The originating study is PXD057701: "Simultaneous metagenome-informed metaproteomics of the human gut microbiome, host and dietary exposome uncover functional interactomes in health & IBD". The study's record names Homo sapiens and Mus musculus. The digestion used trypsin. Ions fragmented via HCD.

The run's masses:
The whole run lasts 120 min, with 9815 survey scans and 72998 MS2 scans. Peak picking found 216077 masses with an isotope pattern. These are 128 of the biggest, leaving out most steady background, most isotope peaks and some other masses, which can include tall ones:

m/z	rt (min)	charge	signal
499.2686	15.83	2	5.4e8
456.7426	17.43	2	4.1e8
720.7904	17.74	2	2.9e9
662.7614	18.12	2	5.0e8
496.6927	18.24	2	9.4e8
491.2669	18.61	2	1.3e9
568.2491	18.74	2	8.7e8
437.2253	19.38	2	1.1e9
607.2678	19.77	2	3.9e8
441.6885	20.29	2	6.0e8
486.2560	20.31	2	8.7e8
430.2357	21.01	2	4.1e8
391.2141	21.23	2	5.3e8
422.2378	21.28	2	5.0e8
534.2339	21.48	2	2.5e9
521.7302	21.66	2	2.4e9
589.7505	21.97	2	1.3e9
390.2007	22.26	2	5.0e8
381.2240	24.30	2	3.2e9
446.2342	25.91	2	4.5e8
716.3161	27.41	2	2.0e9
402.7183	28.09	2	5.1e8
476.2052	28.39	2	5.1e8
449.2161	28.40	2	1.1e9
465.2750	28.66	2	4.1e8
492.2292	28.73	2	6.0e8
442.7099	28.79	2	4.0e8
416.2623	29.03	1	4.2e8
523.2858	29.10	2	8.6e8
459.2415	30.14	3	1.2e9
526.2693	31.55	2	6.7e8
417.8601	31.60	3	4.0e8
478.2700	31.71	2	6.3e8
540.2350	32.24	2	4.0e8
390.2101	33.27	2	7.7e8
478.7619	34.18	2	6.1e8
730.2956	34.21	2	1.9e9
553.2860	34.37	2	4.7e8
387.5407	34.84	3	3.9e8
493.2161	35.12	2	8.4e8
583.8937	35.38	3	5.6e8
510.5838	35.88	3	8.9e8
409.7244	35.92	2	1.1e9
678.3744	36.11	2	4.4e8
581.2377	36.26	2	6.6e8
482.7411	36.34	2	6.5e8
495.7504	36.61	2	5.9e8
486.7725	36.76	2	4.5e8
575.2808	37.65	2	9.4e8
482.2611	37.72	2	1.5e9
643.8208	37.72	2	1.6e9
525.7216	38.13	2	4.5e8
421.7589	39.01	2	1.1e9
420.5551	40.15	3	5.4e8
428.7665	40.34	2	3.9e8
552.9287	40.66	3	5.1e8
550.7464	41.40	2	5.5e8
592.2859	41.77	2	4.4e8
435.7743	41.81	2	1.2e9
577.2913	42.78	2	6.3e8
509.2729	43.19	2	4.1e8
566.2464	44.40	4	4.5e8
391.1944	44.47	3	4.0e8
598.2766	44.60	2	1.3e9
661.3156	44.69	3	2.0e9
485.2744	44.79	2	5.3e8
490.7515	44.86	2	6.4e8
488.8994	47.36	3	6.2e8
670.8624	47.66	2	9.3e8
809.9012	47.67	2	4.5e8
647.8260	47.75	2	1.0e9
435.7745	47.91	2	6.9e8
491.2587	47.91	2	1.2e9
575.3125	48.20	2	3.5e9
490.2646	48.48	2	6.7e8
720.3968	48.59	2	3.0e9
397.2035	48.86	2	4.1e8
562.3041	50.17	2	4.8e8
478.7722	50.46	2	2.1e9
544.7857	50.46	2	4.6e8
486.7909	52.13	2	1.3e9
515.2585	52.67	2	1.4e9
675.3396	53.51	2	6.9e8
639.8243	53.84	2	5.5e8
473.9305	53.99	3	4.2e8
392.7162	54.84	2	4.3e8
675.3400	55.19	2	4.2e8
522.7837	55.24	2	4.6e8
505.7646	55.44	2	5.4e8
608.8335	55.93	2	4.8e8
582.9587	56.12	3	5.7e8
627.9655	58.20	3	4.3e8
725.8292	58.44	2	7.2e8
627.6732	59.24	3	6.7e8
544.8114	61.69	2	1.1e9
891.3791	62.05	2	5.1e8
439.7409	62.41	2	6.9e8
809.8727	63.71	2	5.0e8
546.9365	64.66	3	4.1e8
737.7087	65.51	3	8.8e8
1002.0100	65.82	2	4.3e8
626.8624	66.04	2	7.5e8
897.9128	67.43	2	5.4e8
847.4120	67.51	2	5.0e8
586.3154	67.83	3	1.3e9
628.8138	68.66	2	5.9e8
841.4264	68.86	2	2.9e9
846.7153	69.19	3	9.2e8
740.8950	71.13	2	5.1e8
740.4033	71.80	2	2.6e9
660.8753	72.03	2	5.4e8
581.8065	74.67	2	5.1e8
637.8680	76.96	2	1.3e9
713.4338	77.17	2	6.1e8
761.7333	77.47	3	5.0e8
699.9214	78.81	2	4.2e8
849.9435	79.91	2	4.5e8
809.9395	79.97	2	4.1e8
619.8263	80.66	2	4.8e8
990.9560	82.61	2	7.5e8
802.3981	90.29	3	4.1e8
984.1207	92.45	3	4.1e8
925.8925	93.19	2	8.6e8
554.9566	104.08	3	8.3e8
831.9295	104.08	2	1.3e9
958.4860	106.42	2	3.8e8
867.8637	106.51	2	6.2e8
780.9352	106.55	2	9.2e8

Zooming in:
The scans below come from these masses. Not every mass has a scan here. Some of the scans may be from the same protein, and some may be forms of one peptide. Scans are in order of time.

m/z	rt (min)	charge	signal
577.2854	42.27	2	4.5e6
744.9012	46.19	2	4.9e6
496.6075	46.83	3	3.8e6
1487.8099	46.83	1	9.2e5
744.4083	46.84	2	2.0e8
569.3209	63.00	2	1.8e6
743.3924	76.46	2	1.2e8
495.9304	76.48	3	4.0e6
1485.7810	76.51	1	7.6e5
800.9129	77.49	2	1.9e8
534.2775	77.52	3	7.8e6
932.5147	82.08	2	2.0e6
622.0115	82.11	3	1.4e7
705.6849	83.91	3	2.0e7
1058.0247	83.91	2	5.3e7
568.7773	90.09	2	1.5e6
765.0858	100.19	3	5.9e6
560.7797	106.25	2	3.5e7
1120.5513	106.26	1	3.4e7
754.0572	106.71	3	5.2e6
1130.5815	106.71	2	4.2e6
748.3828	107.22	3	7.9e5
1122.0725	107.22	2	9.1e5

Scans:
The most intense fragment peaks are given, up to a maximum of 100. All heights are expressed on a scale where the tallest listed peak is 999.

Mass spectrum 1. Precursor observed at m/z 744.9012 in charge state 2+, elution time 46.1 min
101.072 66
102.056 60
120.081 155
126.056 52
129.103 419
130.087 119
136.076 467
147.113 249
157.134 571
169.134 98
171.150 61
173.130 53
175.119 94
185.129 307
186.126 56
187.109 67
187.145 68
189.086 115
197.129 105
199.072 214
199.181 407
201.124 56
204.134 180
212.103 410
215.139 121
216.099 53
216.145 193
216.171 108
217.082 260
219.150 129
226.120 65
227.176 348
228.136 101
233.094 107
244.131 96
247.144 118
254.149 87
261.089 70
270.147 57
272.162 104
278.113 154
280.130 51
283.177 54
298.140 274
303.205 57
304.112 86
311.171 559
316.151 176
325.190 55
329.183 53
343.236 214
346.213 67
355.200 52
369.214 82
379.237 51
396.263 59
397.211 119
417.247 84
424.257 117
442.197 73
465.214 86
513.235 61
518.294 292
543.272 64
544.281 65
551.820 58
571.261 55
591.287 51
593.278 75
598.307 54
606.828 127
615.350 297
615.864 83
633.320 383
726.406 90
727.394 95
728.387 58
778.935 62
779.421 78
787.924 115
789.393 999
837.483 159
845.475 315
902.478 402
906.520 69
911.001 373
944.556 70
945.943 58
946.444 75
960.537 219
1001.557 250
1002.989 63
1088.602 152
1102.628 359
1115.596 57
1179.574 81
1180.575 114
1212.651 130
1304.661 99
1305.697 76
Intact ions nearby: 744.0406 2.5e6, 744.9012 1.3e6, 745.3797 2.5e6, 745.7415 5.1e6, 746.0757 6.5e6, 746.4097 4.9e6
Labelled peaks: y1 = 147.11 | y2 = 204.13 | y3 = 303.21 | y4 = 417.25 | y5 = 518.29 | y6 = 633.32 | y8 = 845.48 | y9 = 944.56 | y10 = 1001.56 | y11 = 1088.60 | y13 = 1304.66 | b2 = 185.13 | b3 = 272.16 | y1-18 = 129.10 | y1-17 = 130.09 | y2-18 = 186.13 | y2-17 = 187.11 | y7-18 = 728.39 | b3-18 = 254.15 | a2 = 157.13 | int(SGV-18) = 226.12 | int(SGV) = 244.13 | int(SES) = 304.11 | imm(E) = 102.06
Interpretation: AISESGVVIN[Deamidated]TNVGK, 99%
From: Carboxylesterase 1C (Ces1c, P23953, Mus musculus)

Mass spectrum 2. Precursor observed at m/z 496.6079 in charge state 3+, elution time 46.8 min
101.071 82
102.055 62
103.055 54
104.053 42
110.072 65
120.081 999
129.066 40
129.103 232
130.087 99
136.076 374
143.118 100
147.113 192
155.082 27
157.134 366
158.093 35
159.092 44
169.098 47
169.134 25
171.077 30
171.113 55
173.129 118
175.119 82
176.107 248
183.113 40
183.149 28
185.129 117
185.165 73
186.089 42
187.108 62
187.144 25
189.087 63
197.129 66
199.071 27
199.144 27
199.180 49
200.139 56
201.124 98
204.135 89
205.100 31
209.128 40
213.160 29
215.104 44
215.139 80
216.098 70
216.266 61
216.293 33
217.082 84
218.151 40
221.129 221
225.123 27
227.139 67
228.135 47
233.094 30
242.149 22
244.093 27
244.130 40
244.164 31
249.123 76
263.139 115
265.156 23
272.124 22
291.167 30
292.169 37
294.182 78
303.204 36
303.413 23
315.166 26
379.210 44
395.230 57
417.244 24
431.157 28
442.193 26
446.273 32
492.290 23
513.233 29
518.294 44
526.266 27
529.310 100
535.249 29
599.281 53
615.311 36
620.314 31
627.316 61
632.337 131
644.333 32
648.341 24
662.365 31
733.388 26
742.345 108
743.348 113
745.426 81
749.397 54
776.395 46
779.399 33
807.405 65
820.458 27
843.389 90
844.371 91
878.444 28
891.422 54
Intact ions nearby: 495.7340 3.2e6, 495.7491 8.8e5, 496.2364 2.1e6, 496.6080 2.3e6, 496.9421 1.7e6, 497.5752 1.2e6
Compared with scan 1, this peptide measures about 0.99 Da lighter. Shared peaks include scan 1's b2, y1, y2, y3, y4 and y5. Moved by the same mass: that scan's y6 to 632.34.
Labelled peaks: y1 = 147.11 | y2 = 204.14 | y3 = 303.20 | y4 = 417.24 | y4^2 = 209.13 | y5 = 518.29 | y6 = 632.34 | y7 = 745.43 | b2 = 185.13 | y1-18 = 129.10 | y1-17 = 130.09 | y2-17 = 187.11 | y6-17 = 615.31 | a2 = 157.13 | a3 = 244.16 | imm(E) = 102.06
Interpretation: AISESGVVINTNVGK, 99%
From: Carboxylesterase 1C (Ces1c, P23953, Mus musculus)

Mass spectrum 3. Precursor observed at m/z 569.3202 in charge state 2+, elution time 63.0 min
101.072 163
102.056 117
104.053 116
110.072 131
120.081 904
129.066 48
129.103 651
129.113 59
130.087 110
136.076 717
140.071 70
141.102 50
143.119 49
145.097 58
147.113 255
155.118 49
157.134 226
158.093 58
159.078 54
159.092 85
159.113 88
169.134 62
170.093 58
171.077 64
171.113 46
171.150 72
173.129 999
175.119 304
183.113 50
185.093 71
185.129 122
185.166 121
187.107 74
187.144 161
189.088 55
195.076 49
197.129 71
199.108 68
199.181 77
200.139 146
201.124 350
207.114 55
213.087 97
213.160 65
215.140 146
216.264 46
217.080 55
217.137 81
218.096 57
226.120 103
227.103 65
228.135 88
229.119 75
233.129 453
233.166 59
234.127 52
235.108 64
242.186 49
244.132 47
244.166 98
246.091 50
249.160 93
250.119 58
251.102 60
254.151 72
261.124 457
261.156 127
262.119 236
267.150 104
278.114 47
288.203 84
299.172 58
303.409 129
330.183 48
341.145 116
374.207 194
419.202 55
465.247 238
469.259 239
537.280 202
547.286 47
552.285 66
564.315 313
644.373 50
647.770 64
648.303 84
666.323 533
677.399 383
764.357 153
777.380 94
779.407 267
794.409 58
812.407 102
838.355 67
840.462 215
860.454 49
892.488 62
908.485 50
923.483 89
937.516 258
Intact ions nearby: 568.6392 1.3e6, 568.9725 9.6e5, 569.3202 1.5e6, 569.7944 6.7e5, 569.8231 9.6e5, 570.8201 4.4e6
Labelled peaks: y1 = 147.11 | y2 = 261.16 | y4 = 465.25 | y5 = 564.32 | y6 = 677.40 | y7 = 840.46 | y8 = 937.52 | y8^2 = 469.26 | b2 = 201.12 | y1-18 = 129.10 | y1-17 = 130.09 | y2-17 = 244.13 | y5-17 = 547.29 | b2-18 = 183.11 | a2 = 173.13 | int(PYI) = 374.21 | imm(F) = 120.08 | imm(Y) = 136.08
Interpretation: TVPYIVGFNK, 99%
From: Carboxylesterase 1C (Ces1c, P23953, Mus musculus)

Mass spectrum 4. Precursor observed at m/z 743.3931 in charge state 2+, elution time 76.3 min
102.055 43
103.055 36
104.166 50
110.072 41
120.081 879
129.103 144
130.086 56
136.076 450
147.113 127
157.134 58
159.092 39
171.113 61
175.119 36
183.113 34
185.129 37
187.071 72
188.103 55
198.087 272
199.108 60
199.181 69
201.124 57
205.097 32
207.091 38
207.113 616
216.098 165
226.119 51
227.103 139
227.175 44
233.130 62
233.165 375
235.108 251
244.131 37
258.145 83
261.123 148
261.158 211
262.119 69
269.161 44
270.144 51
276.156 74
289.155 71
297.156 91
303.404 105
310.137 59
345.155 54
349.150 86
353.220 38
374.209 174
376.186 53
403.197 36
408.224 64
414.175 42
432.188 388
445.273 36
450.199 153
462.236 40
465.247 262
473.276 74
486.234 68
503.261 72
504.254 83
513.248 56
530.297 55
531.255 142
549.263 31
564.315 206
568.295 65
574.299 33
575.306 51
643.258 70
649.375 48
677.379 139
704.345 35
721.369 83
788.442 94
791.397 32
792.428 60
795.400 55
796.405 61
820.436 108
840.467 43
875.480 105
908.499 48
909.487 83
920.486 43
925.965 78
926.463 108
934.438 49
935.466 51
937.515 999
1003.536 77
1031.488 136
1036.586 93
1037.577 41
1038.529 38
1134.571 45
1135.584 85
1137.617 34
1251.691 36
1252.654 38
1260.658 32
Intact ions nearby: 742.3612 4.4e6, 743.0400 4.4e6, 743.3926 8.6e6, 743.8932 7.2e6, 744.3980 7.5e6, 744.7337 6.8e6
Against scan 3, the neutral mass is about 348.15 Da heavier. Shared peaks include scan 3's y1, y2, y4, y5, y7 and y8. Shifted by that mass: that scan's b2 to 549.26 (b5 here).
Labelled peaks: y1 = 147.11 | y2 = 261.16 | y3 = 408.22 | y4 = 465.25 | y5 = 564.32 | y7 = 840.47 | y8 = 937.52 | y9 = 1036.59 | b2 = 235.11 | b3 = 349.15 | b4 = 450.20 | b5 = 549.26 | y1-18 = 129.10 | y1-17 = 130.09 | y2-17 = 244.13 | y8-17 = 920.49 | b4-18 = 432.19 | b5-18 = 531.26 | b9-18 = 1003.54 | a2 = 207.11 | int(TV-18) = 183.11 | int(NT-28) = 188.10 | int(NT-18) = 198.09 | int(TV) = 201.12 | int(GF) = 205.10 | int(NT) = 216.10 | int(PY-28) = 233.13 | int(PY) = 261.12 | int(FN) = 262.12 | int(PYI) = 374.21 | int(FNTV) = 462.24 | int(VPYI) = 473.28 | int(PYIVG) = 530.30 | imm(F) = 120.08 | imm(Y) = 136.08
Interpretation: SFNTVPYIVGFNK, 99%
From: Carboxylesterase 1C (Ces1c, P23953, Mus musculus)

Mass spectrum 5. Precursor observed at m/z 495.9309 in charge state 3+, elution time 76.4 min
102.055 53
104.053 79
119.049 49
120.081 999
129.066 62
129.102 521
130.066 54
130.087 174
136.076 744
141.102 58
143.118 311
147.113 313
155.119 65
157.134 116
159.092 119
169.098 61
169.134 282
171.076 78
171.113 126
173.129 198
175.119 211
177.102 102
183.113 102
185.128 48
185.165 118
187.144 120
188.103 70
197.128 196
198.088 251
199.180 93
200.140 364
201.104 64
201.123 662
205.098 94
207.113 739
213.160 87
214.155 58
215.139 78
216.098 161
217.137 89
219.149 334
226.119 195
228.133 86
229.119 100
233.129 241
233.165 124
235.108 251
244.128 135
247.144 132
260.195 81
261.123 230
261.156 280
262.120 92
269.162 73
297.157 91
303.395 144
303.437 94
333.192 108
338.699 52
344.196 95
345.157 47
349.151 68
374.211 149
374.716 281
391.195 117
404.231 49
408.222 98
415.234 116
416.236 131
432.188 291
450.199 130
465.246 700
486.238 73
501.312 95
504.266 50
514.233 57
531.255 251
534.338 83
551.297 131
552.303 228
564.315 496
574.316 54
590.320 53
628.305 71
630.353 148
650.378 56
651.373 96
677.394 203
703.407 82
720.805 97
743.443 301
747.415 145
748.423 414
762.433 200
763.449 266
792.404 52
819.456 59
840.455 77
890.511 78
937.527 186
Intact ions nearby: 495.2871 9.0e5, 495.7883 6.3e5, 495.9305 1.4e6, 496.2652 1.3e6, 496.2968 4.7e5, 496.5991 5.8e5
Same neutral mass as scan 4, at another charge and at about the same time. Recurring here: that scan's b3, b4, y1, y2, y3, y4, y5 and y7.
Labelled peaks: y1 = 147.11 | y2 = 261.16 | y3 = 408.22 | y4 = 465.25 | y4^2 = 233.13 | y5 = 564.32 | y6 = 677.39 | y7 = 840.46 | b2 = 235.11 | b3 = 349.15 | b4 = 450.20 | y1-18 = 129.10 | y1-17 = 130.09 | y2-17 = 244.13 | y3-17 = 391.20 | b4-18 = 432.19 | b5-18 = 531.26 | b6-18 = 628.31 | a2 = 207.11 | int(PYI) = 374.21 | imm(F) = 120.08 | imm(Y) = 136.08
Interpretation: SFNTVPYIVGFNK, 99%
From: Carboxylesterase 1C (Ces1c, P23953, Mus musculus)

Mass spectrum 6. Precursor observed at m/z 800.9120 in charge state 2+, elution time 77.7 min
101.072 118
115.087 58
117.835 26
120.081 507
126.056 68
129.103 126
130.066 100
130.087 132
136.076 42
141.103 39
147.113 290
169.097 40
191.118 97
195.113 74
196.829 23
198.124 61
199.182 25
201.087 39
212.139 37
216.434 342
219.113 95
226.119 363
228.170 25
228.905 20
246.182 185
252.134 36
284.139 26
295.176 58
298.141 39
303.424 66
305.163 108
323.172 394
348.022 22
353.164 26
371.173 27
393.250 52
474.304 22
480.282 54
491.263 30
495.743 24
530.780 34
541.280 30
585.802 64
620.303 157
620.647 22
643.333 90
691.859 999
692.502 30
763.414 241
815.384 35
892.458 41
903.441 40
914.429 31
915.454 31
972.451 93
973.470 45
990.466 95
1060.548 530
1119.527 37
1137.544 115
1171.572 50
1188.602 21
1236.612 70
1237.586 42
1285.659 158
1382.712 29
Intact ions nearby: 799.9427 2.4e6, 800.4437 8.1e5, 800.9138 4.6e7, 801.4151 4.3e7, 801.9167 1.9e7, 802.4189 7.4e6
Labelled peaks: y1 = 147.11 | y2 = 246.18 | y3 = 393.25 | y4 = 480.28 | y6 = 763.41 | y7 = 892.46 | y9 = 1060.55 | y9^2 = 530.78 | y10 = 1188.60 | y11 = 1285.66 | y11^2 = 643.33 | y12 = 1382.71 | y12^2 = 691.86 | b2 = 219.11 | b5 = 541.28 | y1-18 = 129.10 | y1-17 = 130.09 | y2-18 = 228.17 | y10-17 = 1171.57 | y10-18^2 = 585.80 | a2 = 191.12 | int(AP-28) = 141.10 | int(AP) = 169.10 | int(PP) = 195.11 | int(PQ-28) = 198.12 | int(AE) = 201.09 | int(PQ) = 226.12 | int(PW) = 284.14 | int(PAE) = 298.14 | int(PPQ) = 323.17 | int(PWS-18) = 353.16 | int(PWS) = 371.17 | int(PPQPA) = 491.26 | int(PPQPAE) = 620.30 | imm(Q) = 101.07 | imm(F) = 120.08
Interpretation: FAPPQPAEPWSFVK, 99%
From: Carboxylesterase 1C (Ces1c, P23953, Mus musculus) (or a close relative)

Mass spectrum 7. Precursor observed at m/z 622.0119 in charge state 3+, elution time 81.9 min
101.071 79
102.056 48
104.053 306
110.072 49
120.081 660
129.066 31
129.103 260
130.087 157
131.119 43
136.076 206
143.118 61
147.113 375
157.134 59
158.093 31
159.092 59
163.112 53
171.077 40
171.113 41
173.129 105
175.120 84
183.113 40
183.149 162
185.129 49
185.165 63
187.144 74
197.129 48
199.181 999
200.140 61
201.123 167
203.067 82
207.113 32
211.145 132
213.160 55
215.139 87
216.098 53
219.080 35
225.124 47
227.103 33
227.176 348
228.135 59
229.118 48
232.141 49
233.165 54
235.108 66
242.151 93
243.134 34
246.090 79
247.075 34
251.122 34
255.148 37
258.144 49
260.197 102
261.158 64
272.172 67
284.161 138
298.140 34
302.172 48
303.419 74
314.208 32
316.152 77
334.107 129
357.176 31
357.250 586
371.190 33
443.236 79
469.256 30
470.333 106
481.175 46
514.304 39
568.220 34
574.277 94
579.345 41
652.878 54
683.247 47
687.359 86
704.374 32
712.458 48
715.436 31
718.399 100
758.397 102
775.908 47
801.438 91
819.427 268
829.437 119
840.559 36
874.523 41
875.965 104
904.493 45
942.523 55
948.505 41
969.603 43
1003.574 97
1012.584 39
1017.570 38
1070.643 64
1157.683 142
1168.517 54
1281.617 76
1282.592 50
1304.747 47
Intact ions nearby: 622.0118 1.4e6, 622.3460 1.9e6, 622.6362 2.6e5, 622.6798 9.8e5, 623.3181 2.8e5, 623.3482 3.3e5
Labelled peaks: y1 = 147.11 | y2 = 260.20 | y3 = 357.25 | y4 = 470.33 | y6 = 712.46 | y7 = 840.56 | y8 = 969.60 | y9 = 1070.64 | y10 = 1157.68 | y10^2 = 579.35 | y11 = 1304.75 | y11^2 = 652.88 | y12^2 = 718.40 | y13^2 = 775.91 | y14^2 = 819.43 | y15^2 = 875.97 | b2 = 227.18 | b3 = 314.21 | b11 = 1281.62 | y1-18 = 129.10 | y1-17 = 130.09 | a2 = 199.18 | int(LS-28) = 173.13 | int(LS-18) = 183.11 | int(LP-28) = 183.15 | int(LS) = 201.12 | int(SD) = 203.07 | int(FS-28) = 207.11 | int(LP) = 211.15 | int(EI-28) = 215.14 | int(DM-28) = 219.08 | int(EI-18) = 225.12 | int(FS) = 235.11 | int(EI) = 243.13 | int(DM) = 247.08 | int(EK) = 258.14 | int(LSD-18) = 298.14 | int(LSD) = 316.15 | int(SDM) = 334.11 | int(SDMF) = 481.18 | imm(E) = 102.06 | imm(M) = 104.05 | imm(F) = 120.08
Interpretation: ILSDMFSTEKEILPLK, 99%
From: Carboxylesterase 1C (Ces1c, P23953, Mus musculus)

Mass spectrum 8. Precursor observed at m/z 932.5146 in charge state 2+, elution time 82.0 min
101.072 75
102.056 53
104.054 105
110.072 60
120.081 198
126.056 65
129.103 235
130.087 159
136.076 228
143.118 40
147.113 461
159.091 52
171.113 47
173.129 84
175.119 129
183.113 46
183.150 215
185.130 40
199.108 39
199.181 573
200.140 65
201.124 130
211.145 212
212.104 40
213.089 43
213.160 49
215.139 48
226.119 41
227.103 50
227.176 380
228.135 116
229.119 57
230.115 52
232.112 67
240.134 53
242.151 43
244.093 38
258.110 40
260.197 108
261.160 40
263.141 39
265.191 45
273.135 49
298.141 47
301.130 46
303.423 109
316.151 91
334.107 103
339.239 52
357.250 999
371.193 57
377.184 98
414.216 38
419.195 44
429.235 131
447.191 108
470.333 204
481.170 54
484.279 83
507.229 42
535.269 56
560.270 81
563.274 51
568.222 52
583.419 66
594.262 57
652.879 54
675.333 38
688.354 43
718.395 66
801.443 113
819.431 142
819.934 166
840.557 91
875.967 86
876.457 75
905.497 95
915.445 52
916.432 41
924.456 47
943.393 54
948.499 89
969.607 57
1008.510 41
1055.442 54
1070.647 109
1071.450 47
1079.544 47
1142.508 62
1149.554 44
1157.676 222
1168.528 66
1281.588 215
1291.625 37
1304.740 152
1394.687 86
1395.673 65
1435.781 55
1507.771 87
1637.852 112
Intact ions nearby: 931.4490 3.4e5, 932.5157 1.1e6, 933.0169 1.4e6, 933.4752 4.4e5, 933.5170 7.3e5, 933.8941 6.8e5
Same neutral mass as scan 7, in a different charge state and at about the same time. The peaks in common include scan 7's y8, y9, y10, y11, y11^2, y12^2, y14^2 and y15^2.
Labelled peaks: y1 = 147.11 | y2 = 260.20 | y3 = 357.25 | y4 = 470.33 | y5 = 583.42 | y7 = 840.56 | y8 = 969.61 | y9 = 1070.65 | y10 = 1157.68 | y11 = 1304.74 | y11^2 = 652.88 | y12 = 1435.78 | y12^2 = 718.40 | y14 = 1637.85 | y14^2 = 819.43 | y15^2 = 875.97 | b2 = 227.18 | b4 = 429.24 | b5 = 560.27 | b11 = 1281.59 | b12 = 1394.69 | b13 = 1507.77 | y1-18 = 129.10 | y1-17 = 130.09 | y3-18 = 339.24 | a2 = 199.18 | int(LS-28) = 173.13 | int(LS-18) = 183.11 | int(LP-28) = 183.15 | int(LS) = 201.12 | int(LP) = 211.15 | int(LSD-18) = 298.14 | int(LSD) = 316.15 | int(SDM) = 334.11 | int(LSDM) = 447.19 | imm(E) = 102.06 | imm(M) = 104.05 | imm(F) = 120.08 | y14^2 isotope = 819.93
Interpretation: ILSDMFSTEKEILPLK, 99%
From: Carboxylesterase 1C (Ces1c, P23953, Mus musculus)

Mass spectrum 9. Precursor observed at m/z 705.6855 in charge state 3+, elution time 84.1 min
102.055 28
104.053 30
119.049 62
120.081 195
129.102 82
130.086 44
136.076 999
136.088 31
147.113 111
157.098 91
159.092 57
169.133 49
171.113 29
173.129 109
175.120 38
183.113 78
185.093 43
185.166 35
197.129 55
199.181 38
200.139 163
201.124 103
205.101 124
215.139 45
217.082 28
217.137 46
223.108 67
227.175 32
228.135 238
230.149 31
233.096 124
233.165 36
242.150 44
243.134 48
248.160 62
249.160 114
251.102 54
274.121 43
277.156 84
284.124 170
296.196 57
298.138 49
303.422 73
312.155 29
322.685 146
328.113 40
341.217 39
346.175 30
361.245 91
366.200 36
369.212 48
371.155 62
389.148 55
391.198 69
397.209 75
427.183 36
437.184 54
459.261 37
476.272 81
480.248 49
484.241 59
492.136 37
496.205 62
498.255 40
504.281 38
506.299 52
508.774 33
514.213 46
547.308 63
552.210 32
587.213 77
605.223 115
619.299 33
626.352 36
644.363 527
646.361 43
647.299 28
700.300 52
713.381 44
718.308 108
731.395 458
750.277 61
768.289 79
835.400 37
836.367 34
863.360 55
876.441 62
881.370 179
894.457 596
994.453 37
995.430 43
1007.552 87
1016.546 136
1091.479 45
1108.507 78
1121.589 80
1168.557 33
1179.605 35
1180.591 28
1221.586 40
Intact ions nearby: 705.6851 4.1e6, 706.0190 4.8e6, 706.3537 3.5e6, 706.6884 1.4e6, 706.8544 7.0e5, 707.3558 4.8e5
Labelled peaks: y1 = 147.11 | y2 = 248.16 | y3 = 361.25 | y4 = 476.27 | y5 = 547.31 | y6 = 644.36 | y6^2 = 322.69 | y7 = 731.40 | y7^2 = 366.20 | y8 = 894.46 | y9 = 1007.55 | y9^2 = 504.28 | y10 = 1121.59 | b2 = 201.12 | b5 = 605.22 | b6 = 718.31 | b7 = 881.37 | b8 = 994.45 | b9 = 1108.51 | b10 = 1221.59 | y1-18 = 129.10 | y1-17 = 130.09 | y2-18 = 230.15 | y6-18 = 626.35 | y7-18 = 713.38 | y8-18 = 876.44 | b2-18 = 183.11 | b3-18 = 312.16 | b4-18 = 427.18 | b5-18 = 587.21 | b6-18 = 700.30 | b7-18 = 863.36 | b9-17 = 1091.48 | a2 = 173.13 | int(SP-28) = 157.10 | int(SP) = 185.09 | int(LT-18) = 197.13 | int(LN-28) = 200.14 | int(LT) = 215.14 | int(SE) = 217.08 | int(YS-28) = 223.11 | int(LN) = 228.14 | int(LY-28) = 249.16 | int(YS) = 251.10 | int(C[Carbamidomethyl]L) = 274.12 | int(LY) = 277.16 | int(PAD) = 284.12 | int(LNI) = 341.22 | int(SPAD) = 371.16 | int(DC[Carbamidomethyl]L) = 389.15 | int(YLN) = 391.20 | int(PADL) = 397.21 | int(C[Carbamidomethyl]LY) = 437.18 | int(PADLT) = 498.26 | int(DC[Carbamidomethyl]LY) = 552.21 | imm(E) = 102.06 | imm(Y) = 136.08
Interpretation: ISEDC[Carbamidomethyl]LYLNIYSPADLTK, 99%
From: Carboxylesterase 1C (Ces1c, P23953, Mus musculus)

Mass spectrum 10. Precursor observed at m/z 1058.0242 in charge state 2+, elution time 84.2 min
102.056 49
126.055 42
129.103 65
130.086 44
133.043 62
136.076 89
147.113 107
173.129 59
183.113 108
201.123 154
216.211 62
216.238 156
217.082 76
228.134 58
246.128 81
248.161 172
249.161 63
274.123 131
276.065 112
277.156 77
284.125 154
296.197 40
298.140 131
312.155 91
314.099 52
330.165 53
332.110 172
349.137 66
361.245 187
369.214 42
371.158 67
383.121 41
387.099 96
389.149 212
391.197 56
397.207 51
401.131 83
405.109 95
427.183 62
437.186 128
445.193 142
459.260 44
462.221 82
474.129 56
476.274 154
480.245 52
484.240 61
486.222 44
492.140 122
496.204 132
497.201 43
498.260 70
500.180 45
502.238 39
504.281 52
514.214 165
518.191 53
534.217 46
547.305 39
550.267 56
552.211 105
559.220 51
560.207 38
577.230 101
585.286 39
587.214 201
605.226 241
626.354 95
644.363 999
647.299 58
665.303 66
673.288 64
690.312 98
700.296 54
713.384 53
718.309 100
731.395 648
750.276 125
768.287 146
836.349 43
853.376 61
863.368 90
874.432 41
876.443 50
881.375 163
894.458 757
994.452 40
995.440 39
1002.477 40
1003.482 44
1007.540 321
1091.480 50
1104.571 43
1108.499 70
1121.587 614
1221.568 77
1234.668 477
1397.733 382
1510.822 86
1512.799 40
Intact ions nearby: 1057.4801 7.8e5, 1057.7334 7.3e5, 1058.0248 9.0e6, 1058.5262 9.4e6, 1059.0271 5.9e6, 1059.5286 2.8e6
Same neutral mass as scan 9, at another charge and at about the same time. Recurring here: that scan's y4, y5, y6, y7, y8, y9, y9^2 and y10.
Labelled peaks: y1 = 147.11 | y2 = 248.16 | y3 = 361.25 | y4 = 476.27 | y5 = 547.31 | y6 = 644.36 | y7 = 731.40 | y8 = 894.46 | y9 = 1007.54 | y9^2 = 504.28 | y10 = 1121.59 | y11 = 1234.67 | y12 = 1397.73 | y13 = 1510.82 | b2 = 201.12 | b3 = 330.17 | b4 = 445.19 | b5 = 605.23 | b6 = 718.31 | b7 = 881.38 | b8 = 994.45 | b9 = 1108.50 | y1-18 = 129.10 | y1-17 = 130.09 | y6-18 = 626.35 | y7-18 = 713.38 | y8-18 = 876.44 | y10-17 = 1104.57 | b2-18 = 183.11 | b3-18 = 312.16 | b4-18 = 427.18 | b5-18 = 587.21 | b6-18 = 700.30 | b7-18 = 863.37 | b9-17 = 1091.48 | a2 = 173.13 | a5 = 577.23 | a6 = 690.31 | a7 = 853.38 | int(SE) = 217.08 | int(LN) = 228.13 | int(C[Carbamidomethyl]L-28) = 246.13 | int(LY-28) = 249.16 | int(C[Carbamidomethyl]L) = 274.12 | int(DC[Carbamidomethyl]) = 276.07 | int(LY) = 277.16 | int(PAD) = 284.13 | int(SED-18) = 314.10 | int(SED) = 332.11 | int(SPAD) = 371.16 | int(EDC[Carbamidomethyl]-18) = 387.10 | int(DC[Carbamidomethyl]L) = 389.15 | int(YLN) = 391.20 | int(PADL) = 397.21 | int(EDC[Carbamidomethyl]) = 405.11 | int(C[Carbamidomethyl]LY) = 437.19 | int(SEDC[Carbamidomethyl]) = 492.14 | int(EDC[Carbamidomethyl]L) = 518.19 | int(C[Carbamidomethyl]LYL) = 550.27 | int(DC[Carbamidomethyl]LY) = 552.21 | imm(E) = 102.06 | imm(C(cam)) = 133.04 | imm(Y) = 136.08
Interpretation: ISEDC[Carbamidomethyl]LYLNIYSPADLTK, 99%
From: Carboxylesterase 1C (Ces1c, P23953, Mus musculus)

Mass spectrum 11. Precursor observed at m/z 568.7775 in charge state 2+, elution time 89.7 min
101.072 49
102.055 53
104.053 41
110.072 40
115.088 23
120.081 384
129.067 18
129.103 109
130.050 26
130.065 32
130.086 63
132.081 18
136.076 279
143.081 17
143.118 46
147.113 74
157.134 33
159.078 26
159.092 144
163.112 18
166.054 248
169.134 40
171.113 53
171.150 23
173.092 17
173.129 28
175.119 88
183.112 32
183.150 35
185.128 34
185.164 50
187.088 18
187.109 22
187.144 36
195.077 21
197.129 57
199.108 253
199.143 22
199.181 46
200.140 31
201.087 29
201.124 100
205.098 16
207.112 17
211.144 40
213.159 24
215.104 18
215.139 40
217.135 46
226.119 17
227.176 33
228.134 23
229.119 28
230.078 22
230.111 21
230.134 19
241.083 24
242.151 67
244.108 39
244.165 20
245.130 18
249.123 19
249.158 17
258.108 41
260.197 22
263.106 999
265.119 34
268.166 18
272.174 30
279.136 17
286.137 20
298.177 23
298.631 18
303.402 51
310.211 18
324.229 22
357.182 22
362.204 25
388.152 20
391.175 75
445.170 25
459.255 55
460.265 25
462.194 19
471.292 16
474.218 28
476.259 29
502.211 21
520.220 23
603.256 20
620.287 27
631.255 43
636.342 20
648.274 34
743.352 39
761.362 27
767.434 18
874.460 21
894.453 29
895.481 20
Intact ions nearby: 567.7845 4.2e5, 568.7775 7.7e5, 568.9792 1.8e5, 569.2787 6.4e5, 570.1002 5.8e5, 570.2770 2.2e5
Labelled peaks: y1 = 166.05 | y2 = 263.11 | b2 = 258.11 | b4 = 462.19 | b5 = 648.27 | b6 = 761.36 | y2-64 = 199.11 | b2-17 = 241.08 | b3-17 = 388.15 | b4-17 = 445.17 | b5-17 = 631.26 | b6-18 = 743.35 | a1 = 101.07 | a2 = 230.11 | a5 = 620.29 | int(IP-28) = 183.15 | int(II-28) = 199.18 | int(FG) = 205.10 | int(IP) = 211.14 | int(II) = 227.18 | int(GW) = 244.11 | int(IIP) = 324.23 | int(FGW) = 391.18 | int(EFGW) = 520.22 | imm(E) = 102.06 | imm(M) = 104.05 | imm(F) = 120.08 | imm(W) = 159.09
Interpretation: QEFGWIIPM[Oxidation], 99%
From: Carboxylesterase 1C (Ces1c, P23953, Mus musculus) (or a close relative)

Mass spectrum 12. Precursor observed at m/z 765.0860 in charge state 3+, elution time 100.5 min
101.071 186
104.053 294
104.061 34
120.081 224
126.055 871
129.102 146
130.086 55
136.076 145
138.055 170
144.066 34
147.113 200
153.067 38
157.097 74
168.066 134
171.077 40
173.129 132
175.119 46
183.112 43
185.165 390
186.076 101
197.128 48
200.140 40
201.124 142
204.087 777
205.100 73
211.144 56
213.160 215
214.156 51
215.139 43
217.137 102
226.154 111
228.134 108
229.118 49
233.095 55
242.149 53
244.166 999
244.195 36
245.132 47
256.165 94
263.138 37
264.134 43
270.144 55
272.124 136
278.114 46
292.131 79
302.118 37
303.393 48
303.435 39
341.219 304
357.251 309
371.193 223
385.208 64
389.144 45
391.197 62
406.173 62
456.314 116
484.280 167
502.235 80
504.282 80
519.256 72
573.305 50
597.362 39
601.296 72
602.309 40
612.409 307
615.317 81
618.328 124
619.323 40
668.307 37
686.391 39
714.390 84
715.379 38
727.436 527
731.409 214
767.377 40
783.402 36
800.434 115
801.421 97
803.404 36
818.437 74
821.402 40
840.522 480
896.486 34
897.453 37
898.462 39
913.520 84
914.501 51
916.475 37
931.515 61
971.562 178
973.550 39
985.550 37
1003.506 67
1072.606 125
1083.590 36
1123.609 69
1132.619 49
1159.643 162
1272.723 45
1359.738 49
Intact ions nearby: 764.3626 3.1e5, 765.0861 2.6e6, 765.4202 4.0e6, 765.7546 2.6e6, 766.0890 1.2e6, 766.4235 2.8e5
Labelled peaks: y1 = 147.11 | y2 = 244.17 | y3 = 357.25 | y4 = 456.31 | y6 = 612.41 | y7 = 727.44 | y8 = 840.52 | y9 = 971.56 | y10 = 1072.61 | b2 = 213.16 | b3 = 341.22 | b4 = 504.28 | b5 = 618.33 | b6 = 731.41 | b7 = 818.44 | y1-18 = 129.10 | y1-17 = 130.09 | y2-18 = 226.15 | b5-17 = 601.30 | b6-17 = 714.39 | b7-18 = 800.43 | b7-17 = 801.42 | b8-18 = 913.52 | b8-17 = 914.50 | a2 = 185.17 | int(GV) = 157.10 | int(IS-28) = 173.13 | int(IS-18) = 183.11 | int(VQ-28) = 200.14 | int(IS) = 201.12 | int(TM-28) = 205.10 | int(LP) = 211.14 | int(MI-28) = 217.14 | int(VQ) = 228.13 | int(ID) = 229.12 | int(TM) = 233.10 | int(MI) = 245.13 | int(GVV) = 256.17 | int(QY-28) = 264.13 | int(DGV) = 272.12 | int(YN) = 278.11 | int(QY) = 292.13 | int(DGVV) = 371.19 | int(IDGV) = 385.21 | int(VQY) = 391.20 | int(QYN) = 406.17 | int(QYNI) = 519.26 | imm(Q) = 101.07 | imm(M) = 104.05 | imm(Y) = 136.08
Interpretation: LVQYNISLS[HexNAc]TMIDGVVLPK, 65%; alternatively LVQYNIS[HexNAc]LSTMIDGVVLPK, 15%
The fragments leave the site open.
From: Carboxylesterase 1C (Ces1c, P23953, Mus musculus)

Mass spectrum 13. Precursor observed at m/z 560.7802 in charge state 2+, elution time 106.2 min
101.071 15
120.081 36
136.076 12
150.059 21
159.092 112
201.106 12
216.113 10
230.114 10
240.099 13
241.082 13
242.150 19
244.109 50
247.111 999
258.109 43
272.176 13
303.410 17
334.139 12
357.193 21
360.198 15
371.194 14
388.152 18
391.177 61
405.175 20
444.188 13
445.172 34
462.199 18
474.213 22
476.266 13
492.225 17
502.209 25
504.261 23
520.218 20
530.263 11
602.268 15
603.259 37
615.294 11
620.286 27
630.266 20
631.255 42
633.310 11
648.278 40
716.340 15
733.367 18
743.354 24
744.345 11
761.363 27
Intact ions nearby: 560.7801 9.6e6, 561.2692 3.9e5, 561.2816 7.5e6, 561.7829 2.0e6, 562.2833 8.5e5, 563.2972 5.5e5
Compared with scan 11, the neutral mass is about 15.99 Da lighter. Recurring here: that scan's b2, b4, b5 and b6. Moved by the same mass: that scan's y1 to 150.06, y2 to 247.11.
Labelled peaks: y1 = 150.06 | y2 = 247.11 | y3 = 360.20 | b2 = 258.11 | b3 = 405.18 | b4 = 462.20 | b5 = 648.28 | b6 = 761.36 | b2-18 = 240.10 | b2-17 = 241.08 | b3-17 = 388.15 | b4-18 = 444.19 | b4-17 = 445.17 | b5-18 = 630.27 | b5-17 = 631.26 | b6-18 = 743.35 | a1 = 101.07 | a2 = 230.11 | a5 = 620.29 | a6 = 733.37 | int(GW-28) = 216.11 | int(GW) = 244.11 | int(EFG) = 334.14 | int(GWI) = 357.19 | int(FGW) = 391.18 | int(FGWI) = 504.26 | int(EFGW) = 520.22 | imm(F) = 120.08 | imm(W) = 159.09
Interpretation: QEFGWIIPM, 99%
From: Carboxylesterase 1C (Ces1c, P23953, Mus musculus) (or a close relative)

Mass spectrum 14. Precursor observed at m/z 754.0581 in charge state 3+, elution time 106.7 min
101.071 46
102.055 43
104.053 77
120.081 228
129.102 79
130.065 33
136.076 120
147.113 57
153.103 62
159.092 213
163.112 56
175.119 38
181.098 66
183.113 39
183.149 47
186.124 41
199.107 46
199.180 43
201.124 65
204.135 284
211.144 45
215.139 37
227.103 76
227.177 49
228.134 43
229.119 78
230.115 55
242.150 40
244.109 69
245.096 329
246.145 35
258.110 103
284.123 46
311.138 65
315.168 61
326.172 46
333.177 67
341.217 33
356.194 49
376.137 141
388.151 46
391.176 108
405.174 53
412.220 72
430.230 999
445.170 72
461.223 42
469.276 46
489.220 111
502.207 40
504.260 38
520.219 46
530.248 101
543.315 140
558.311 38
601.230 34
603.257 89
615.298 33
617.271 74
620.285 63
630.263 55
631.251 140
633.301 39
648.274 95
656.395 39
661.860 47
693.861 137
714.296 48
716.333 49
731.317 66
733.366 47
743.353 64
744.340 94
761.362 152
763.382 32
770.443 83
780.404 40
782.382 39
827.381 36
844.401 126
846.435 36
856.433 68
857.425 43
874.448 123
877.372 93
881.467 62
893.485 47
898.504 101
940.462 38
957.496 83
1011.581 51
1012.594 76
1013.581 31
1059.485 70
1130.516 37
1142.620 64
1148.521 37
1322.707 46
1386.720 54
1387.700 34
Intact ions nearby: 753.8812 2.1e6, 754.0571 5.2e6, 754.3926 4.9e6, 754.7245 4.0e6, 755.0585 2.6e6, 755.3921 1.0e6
Relative to scan 11, this peptide measures about 1123.61 Da heavier. The peaks in common include scan 11's b2, b5 and b6. Shifted by that mass: that scan's y2 to 1386.72 (y12 here).
Labelled peaks: y1 = 147.11 | y2 = 204.14 | y3 = 333.18 | y4 = 430.23 | y5 = 543.32 | y6 = 656.40 | y7 = 770.44 | y8 = 898.50 | y9 = 1011.58 | y10 = 1142.62 | y12 = 1386.72 | y12^2 = 693.86 | b2 = 258.11 | b3 = 405.17 | b5 = 648.27 | b6 = 761.36 | b7 = 874.45 | y1-18 = 129.10 | y2-18 = 186.12 | y3-18 = 315.17 | y4-18 = 412.22 | y8-17 = 881.47 | y12-64 = 1322.71 | y12-64^2 = 661.86 | b3-17 = 388.15 | b4-17 = 445.17 | b5-18 = 630.26 | b5-17 = 631.25 | b6-18 = 743.35 | b6-17 = 744.34 | b7-18 = 856.43 | b7-17 = 857.43 | a1 = 101.07 | a2 = 230.12 | a5 = 620.29 | a6 = 733.37 | int(IP-28) = 183.15 | int(PE-28) = 199.11 | int(II-28) = 199.18 | int(IP) = 211.14 | int(PE) = 227.10 | int(II) = 227.18 | int(NL) = 228.13 | int(LQ) = 242.15 | int(GW) = 244.11 | int(PM[Oxidation]) = 245.10 | int(PEG) = 284.12 | int(NLL) = 341.22 | int(LQN) = 356.19 | int(PM[Oxidation]M) = 376.14 | int(FGW) = 391.18 | int(LQNL) = 469.28 | int(IPM[Oxidation]M) = 489.22 | int(FGWI) = 504.26 | int(EFGW) = 520.22 | imm(E) = 102.06 | imm(M) = 104.05 | imm(F) = 120.08 | imm(W) = 159.09
Interpretation: QEFGWIIPM[Oxidation]MLQNLLPEGK, 85%; alternatively QEFGWIIPMM[Oxidation]LQNLLPEGK, 10%
The fragments leave the site open.
From: Carboxylesterase 1C (Ces1c, P23953, Mus musculus)

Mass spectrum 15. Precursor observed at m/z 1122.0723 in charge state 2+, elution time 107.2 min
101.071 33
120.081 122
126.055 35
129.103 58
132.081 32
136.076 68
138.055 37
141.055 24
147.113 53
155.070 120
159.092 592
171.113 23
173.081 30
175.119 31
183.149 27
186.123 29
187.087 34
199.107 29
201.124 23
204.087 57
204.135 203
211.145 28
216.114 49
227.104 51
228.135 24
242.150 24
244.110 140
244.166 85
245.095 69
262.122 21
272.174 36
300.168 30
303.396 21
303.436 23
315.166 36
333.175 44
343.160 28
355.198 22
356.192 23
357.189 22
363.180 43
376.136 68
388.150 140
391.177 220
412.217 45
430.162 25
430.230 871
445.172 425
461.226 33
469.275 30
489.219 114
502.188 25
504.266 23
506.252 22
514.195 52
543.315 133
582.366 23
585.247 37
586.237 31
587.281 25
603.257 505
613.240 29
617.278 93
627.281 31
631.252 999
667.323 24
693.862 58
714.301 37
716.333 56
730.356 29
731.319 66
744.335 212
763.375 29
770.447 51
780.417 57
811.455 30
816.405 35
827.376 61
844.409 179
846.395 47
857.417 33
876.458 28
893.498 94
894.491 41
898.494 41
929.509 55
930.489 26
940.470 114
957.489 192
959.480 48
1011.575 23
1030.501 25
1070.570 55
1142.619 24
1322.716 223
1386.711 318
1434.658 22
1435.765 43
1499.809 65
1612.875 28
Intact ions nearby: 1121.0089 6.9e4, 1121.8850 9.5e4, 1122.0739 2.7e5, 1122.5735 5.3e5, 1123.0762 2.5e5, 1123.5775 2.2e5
Compared with scan 14, this peptide measures about 17.02 Da lighter. Shared peaks include scan 14's y4, y5, y7, y8, y9, y10, y12 and y12^2. Moved by the same mass: scan 14's b3 to 388.15, b5 to 631.25, b6 to 744.34, b7 to 857.42.
Labelled peaks: y1 = 147.11 | y2 = 204.14 | y3 = 333.18 | y4 = 430.23 | y5 = 543.32 | y7 = 770.45 | y8 = 898.49 | y9 = 1011.58 | y10 = 1142.62 | y12 = 1386.71 | y12^2 = 693.86 | y13 = 1499.81 | y14 = 1612.88 | b3 = 388.15 | b4 = 445.17 | b5 = 631.25 | b6 = 744.34 | b7 = 857.42 | y1-18 = 129.10 | y2-18 = 186.12 | y3-18 = 315.17 | y4-18 = 412.22 | y12-64 = 1322.72 | b5-18 = 613.24 | a5 = 603.26 | int(IP-28) = 183.15 | int(PE-28) = 199.11 | int(IP) = 211.15 | int(GW-28) = 216.11 | int(PE) = 227.10 | int(NL) = 228.14 | int(LQ) = 242.15 | int(GW) = 244.11 | int(PM[Oxidation]) = 245.10 | int(LQN) = 356.19 | int(PM[Oxidation]M) = 376.14 | int(FGW) = 391.18 | int(LQNL) = 469.28 | int(IPM[Oxidation]M) = 489.22 | int(PM[Oxidation]MLQ) = 617.28 | int(PM[Oxidation]MLQN) = 731.32 | imm(Q) = 101.07 | imm(F) = 120.08 | imm(W) = 159.09
Interpretation: [Gln->pyro-Glu]-QEFGWIIPM[Oxidation]MLQNLLPEGK, 90%; alternatively [Gln->pyro-Glu]-QEFGWIIPMM[Oxidation]LQNLLPEGK, 10%
The fragments leave the site open.
From: Carboxylesterase 1C (Ces1c, P23953, Mus musculus)

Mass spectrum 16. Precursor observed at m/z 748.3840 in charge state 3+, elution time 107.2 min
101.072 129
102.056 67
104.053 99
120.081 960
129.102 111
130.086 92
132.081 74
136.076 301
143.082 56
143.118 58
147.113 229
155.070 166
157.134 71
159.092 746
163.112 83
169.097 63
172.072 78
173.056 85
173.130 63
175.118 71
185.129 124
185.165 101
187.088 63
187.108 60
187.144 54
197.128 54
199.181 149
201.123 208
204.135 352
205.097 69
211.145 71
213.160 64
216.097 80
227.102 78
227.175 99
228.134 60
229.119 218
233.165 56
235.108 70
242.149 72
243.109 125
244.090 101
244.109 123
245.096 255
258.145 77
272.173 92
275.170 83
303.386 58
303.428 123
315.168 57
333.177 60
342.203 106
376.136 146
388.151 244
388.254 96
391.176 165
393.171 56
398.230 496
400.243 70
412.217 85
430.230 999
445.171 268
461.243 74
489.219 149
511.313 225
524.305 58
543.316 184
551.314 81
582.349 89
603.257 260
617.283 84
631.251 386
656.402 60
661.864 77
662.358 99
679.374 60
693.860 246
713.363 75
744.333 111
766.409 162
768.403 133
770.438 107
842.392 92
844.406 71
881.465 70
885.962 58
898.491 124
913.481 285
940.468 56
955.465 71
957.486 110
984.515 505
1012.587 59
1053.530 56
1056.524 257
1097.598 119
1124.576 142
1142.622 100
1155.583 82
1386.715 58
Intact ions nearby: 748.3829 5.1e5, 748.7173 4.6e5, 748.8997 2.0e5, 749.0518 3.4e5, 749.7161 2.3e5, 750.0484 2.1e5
The same neutral mass as scan 15, in a different charge state and at about the same time. Recurring here: scan 15's y3, y4, y5, y7, y8, y10, y12 and y12^2.
Labelled peaks: y1 = 147.11 | y2 = 204.14 | y3 = 333.18 | y4 = 430.23 | y5 = 543.32 | y6 = 656.40 | y7 = 770.44 | y8 = 898.49 | y10 = 1142.62 | y12 = 1386.72 | y12^2 = 693.86 | b3 = 388.15 | b4 = 445.17 | b5 = 631.25 | b6 = 744.33 | y1-18 = 129.10 | y1-17 = 130.09 | y2-17 = 187.11 | y3-18 = 315.17 | y4-18 = 412.22 | y8-17 = 881.47 | y12-64^2 = 661.86 | a5 = 603.26 | int(PM[Oxidation]M) = 376.14 | int(FGW) = 391.18 | int(IPM[Oxidation]M) = 489.22 | int(PM[Oxidation]MLQ) = 617.28 | imm(Q) = 101.07 | imm(E) = 102.06 | imm(M) = 104.05 | imm(F) = 120.08 | imm(W) = 159.09
Interpretation: [Gln->pyro-Glu]-QEFGWIIPM[Oxidation]MLQNLLPEGK, 90%; alternatively [Gln->pyro-Glu]-QEFGWIIPMM[Oxidation]LQNLLPEGK, 10%
The fragments leave the site open.
From: Carboxylesterase 1C (Ces1c, P23953, Mus musculus)

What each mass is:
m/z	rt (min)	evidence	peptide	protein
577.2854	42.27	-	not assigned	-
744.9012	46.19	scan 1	AISESGVVIN[Deamidated]TNVGK	Ces1c
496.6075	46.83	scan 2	AISESGVVINTNVGK	Ces1c
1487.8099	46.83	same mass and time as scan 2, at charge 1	AISESGVVINTNVGK	Ces1c
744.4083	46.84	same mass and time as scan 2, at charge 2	AISESGVVINTNVGK	Ces1c
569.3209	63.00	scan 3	TVPYIVGFNK	Ces1c
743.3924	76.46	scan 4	SFNTVPYIVGFNK	Ces1c
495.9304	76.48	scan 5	SFNTVPYIVGFNK	Ces1c
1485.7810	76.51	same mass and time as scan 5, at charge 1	SFNTVPYIVGFNK	Ces1c
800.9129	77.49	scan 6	FAPPQPAEPWSFVK	Ces1c (or a close relative)
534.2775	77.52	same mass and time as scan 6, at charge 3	FAPPQPAEPWSFVK	Ces1c (or a close relative)
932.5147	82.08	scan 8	ILSDMFSTEKEILPLK	Ces1c
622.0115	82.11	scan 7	ILSDMFSTEKEILPLK	Ces1c
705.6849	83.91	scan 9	ISEDC[Carbamidomethyl]LYLNIYSPADLTK	Ces1c
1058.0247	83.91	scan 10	ISEDC[Carbamidomethyl]LYLNIYSPADLTK	Ces1c
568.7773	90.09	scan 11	QEFGWIIPM[Oxidation]	Ces1c (or a close relative)
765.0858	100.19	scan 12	LVQYNISLS[HexNAc]TMIDGVVLPK (site uncertain)	Ces1c
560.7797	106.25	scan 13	QEFGWIIPM	Ces1c (or a close relative)
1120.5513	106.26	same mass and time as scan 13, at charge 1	QEFGWIIPM	Ces1c (or a close relative)
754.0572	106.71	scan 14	QEFGWIIPM[Oxidation]MLQNLLPEGK (site uncertain)	Ces1c
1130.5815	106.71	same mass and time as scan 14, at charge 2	QEFGWIIPM[Oxidation]MLQNLLPEGK (site uncertain)	Ces1c
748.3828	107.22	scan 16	[Gln->pyro-Glu]-QEFGWIIPM[Oxidation]MLQNLLPEGK (site uncertain)	Ces1c
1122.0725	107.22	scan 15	[Gln->pyro-Glu]-QEFGWIIPM[Oxidation]MLQNLLPEGK (site uncertain)	Ces1c

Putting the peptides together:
- Scans 1, 2, 3, 4, 5, 6, 7, 8, 9, 10, 11, 12, 13, 14, 15 and 16: 9 peptides of Carboxylesterase 1C (Ces1c, P23953, Mus musculus). These scans cover residues 65-78, 96-129, 243-257, 300-318 and 328-359 of its 554 residues. 2 of the peptides could also come from a close relative.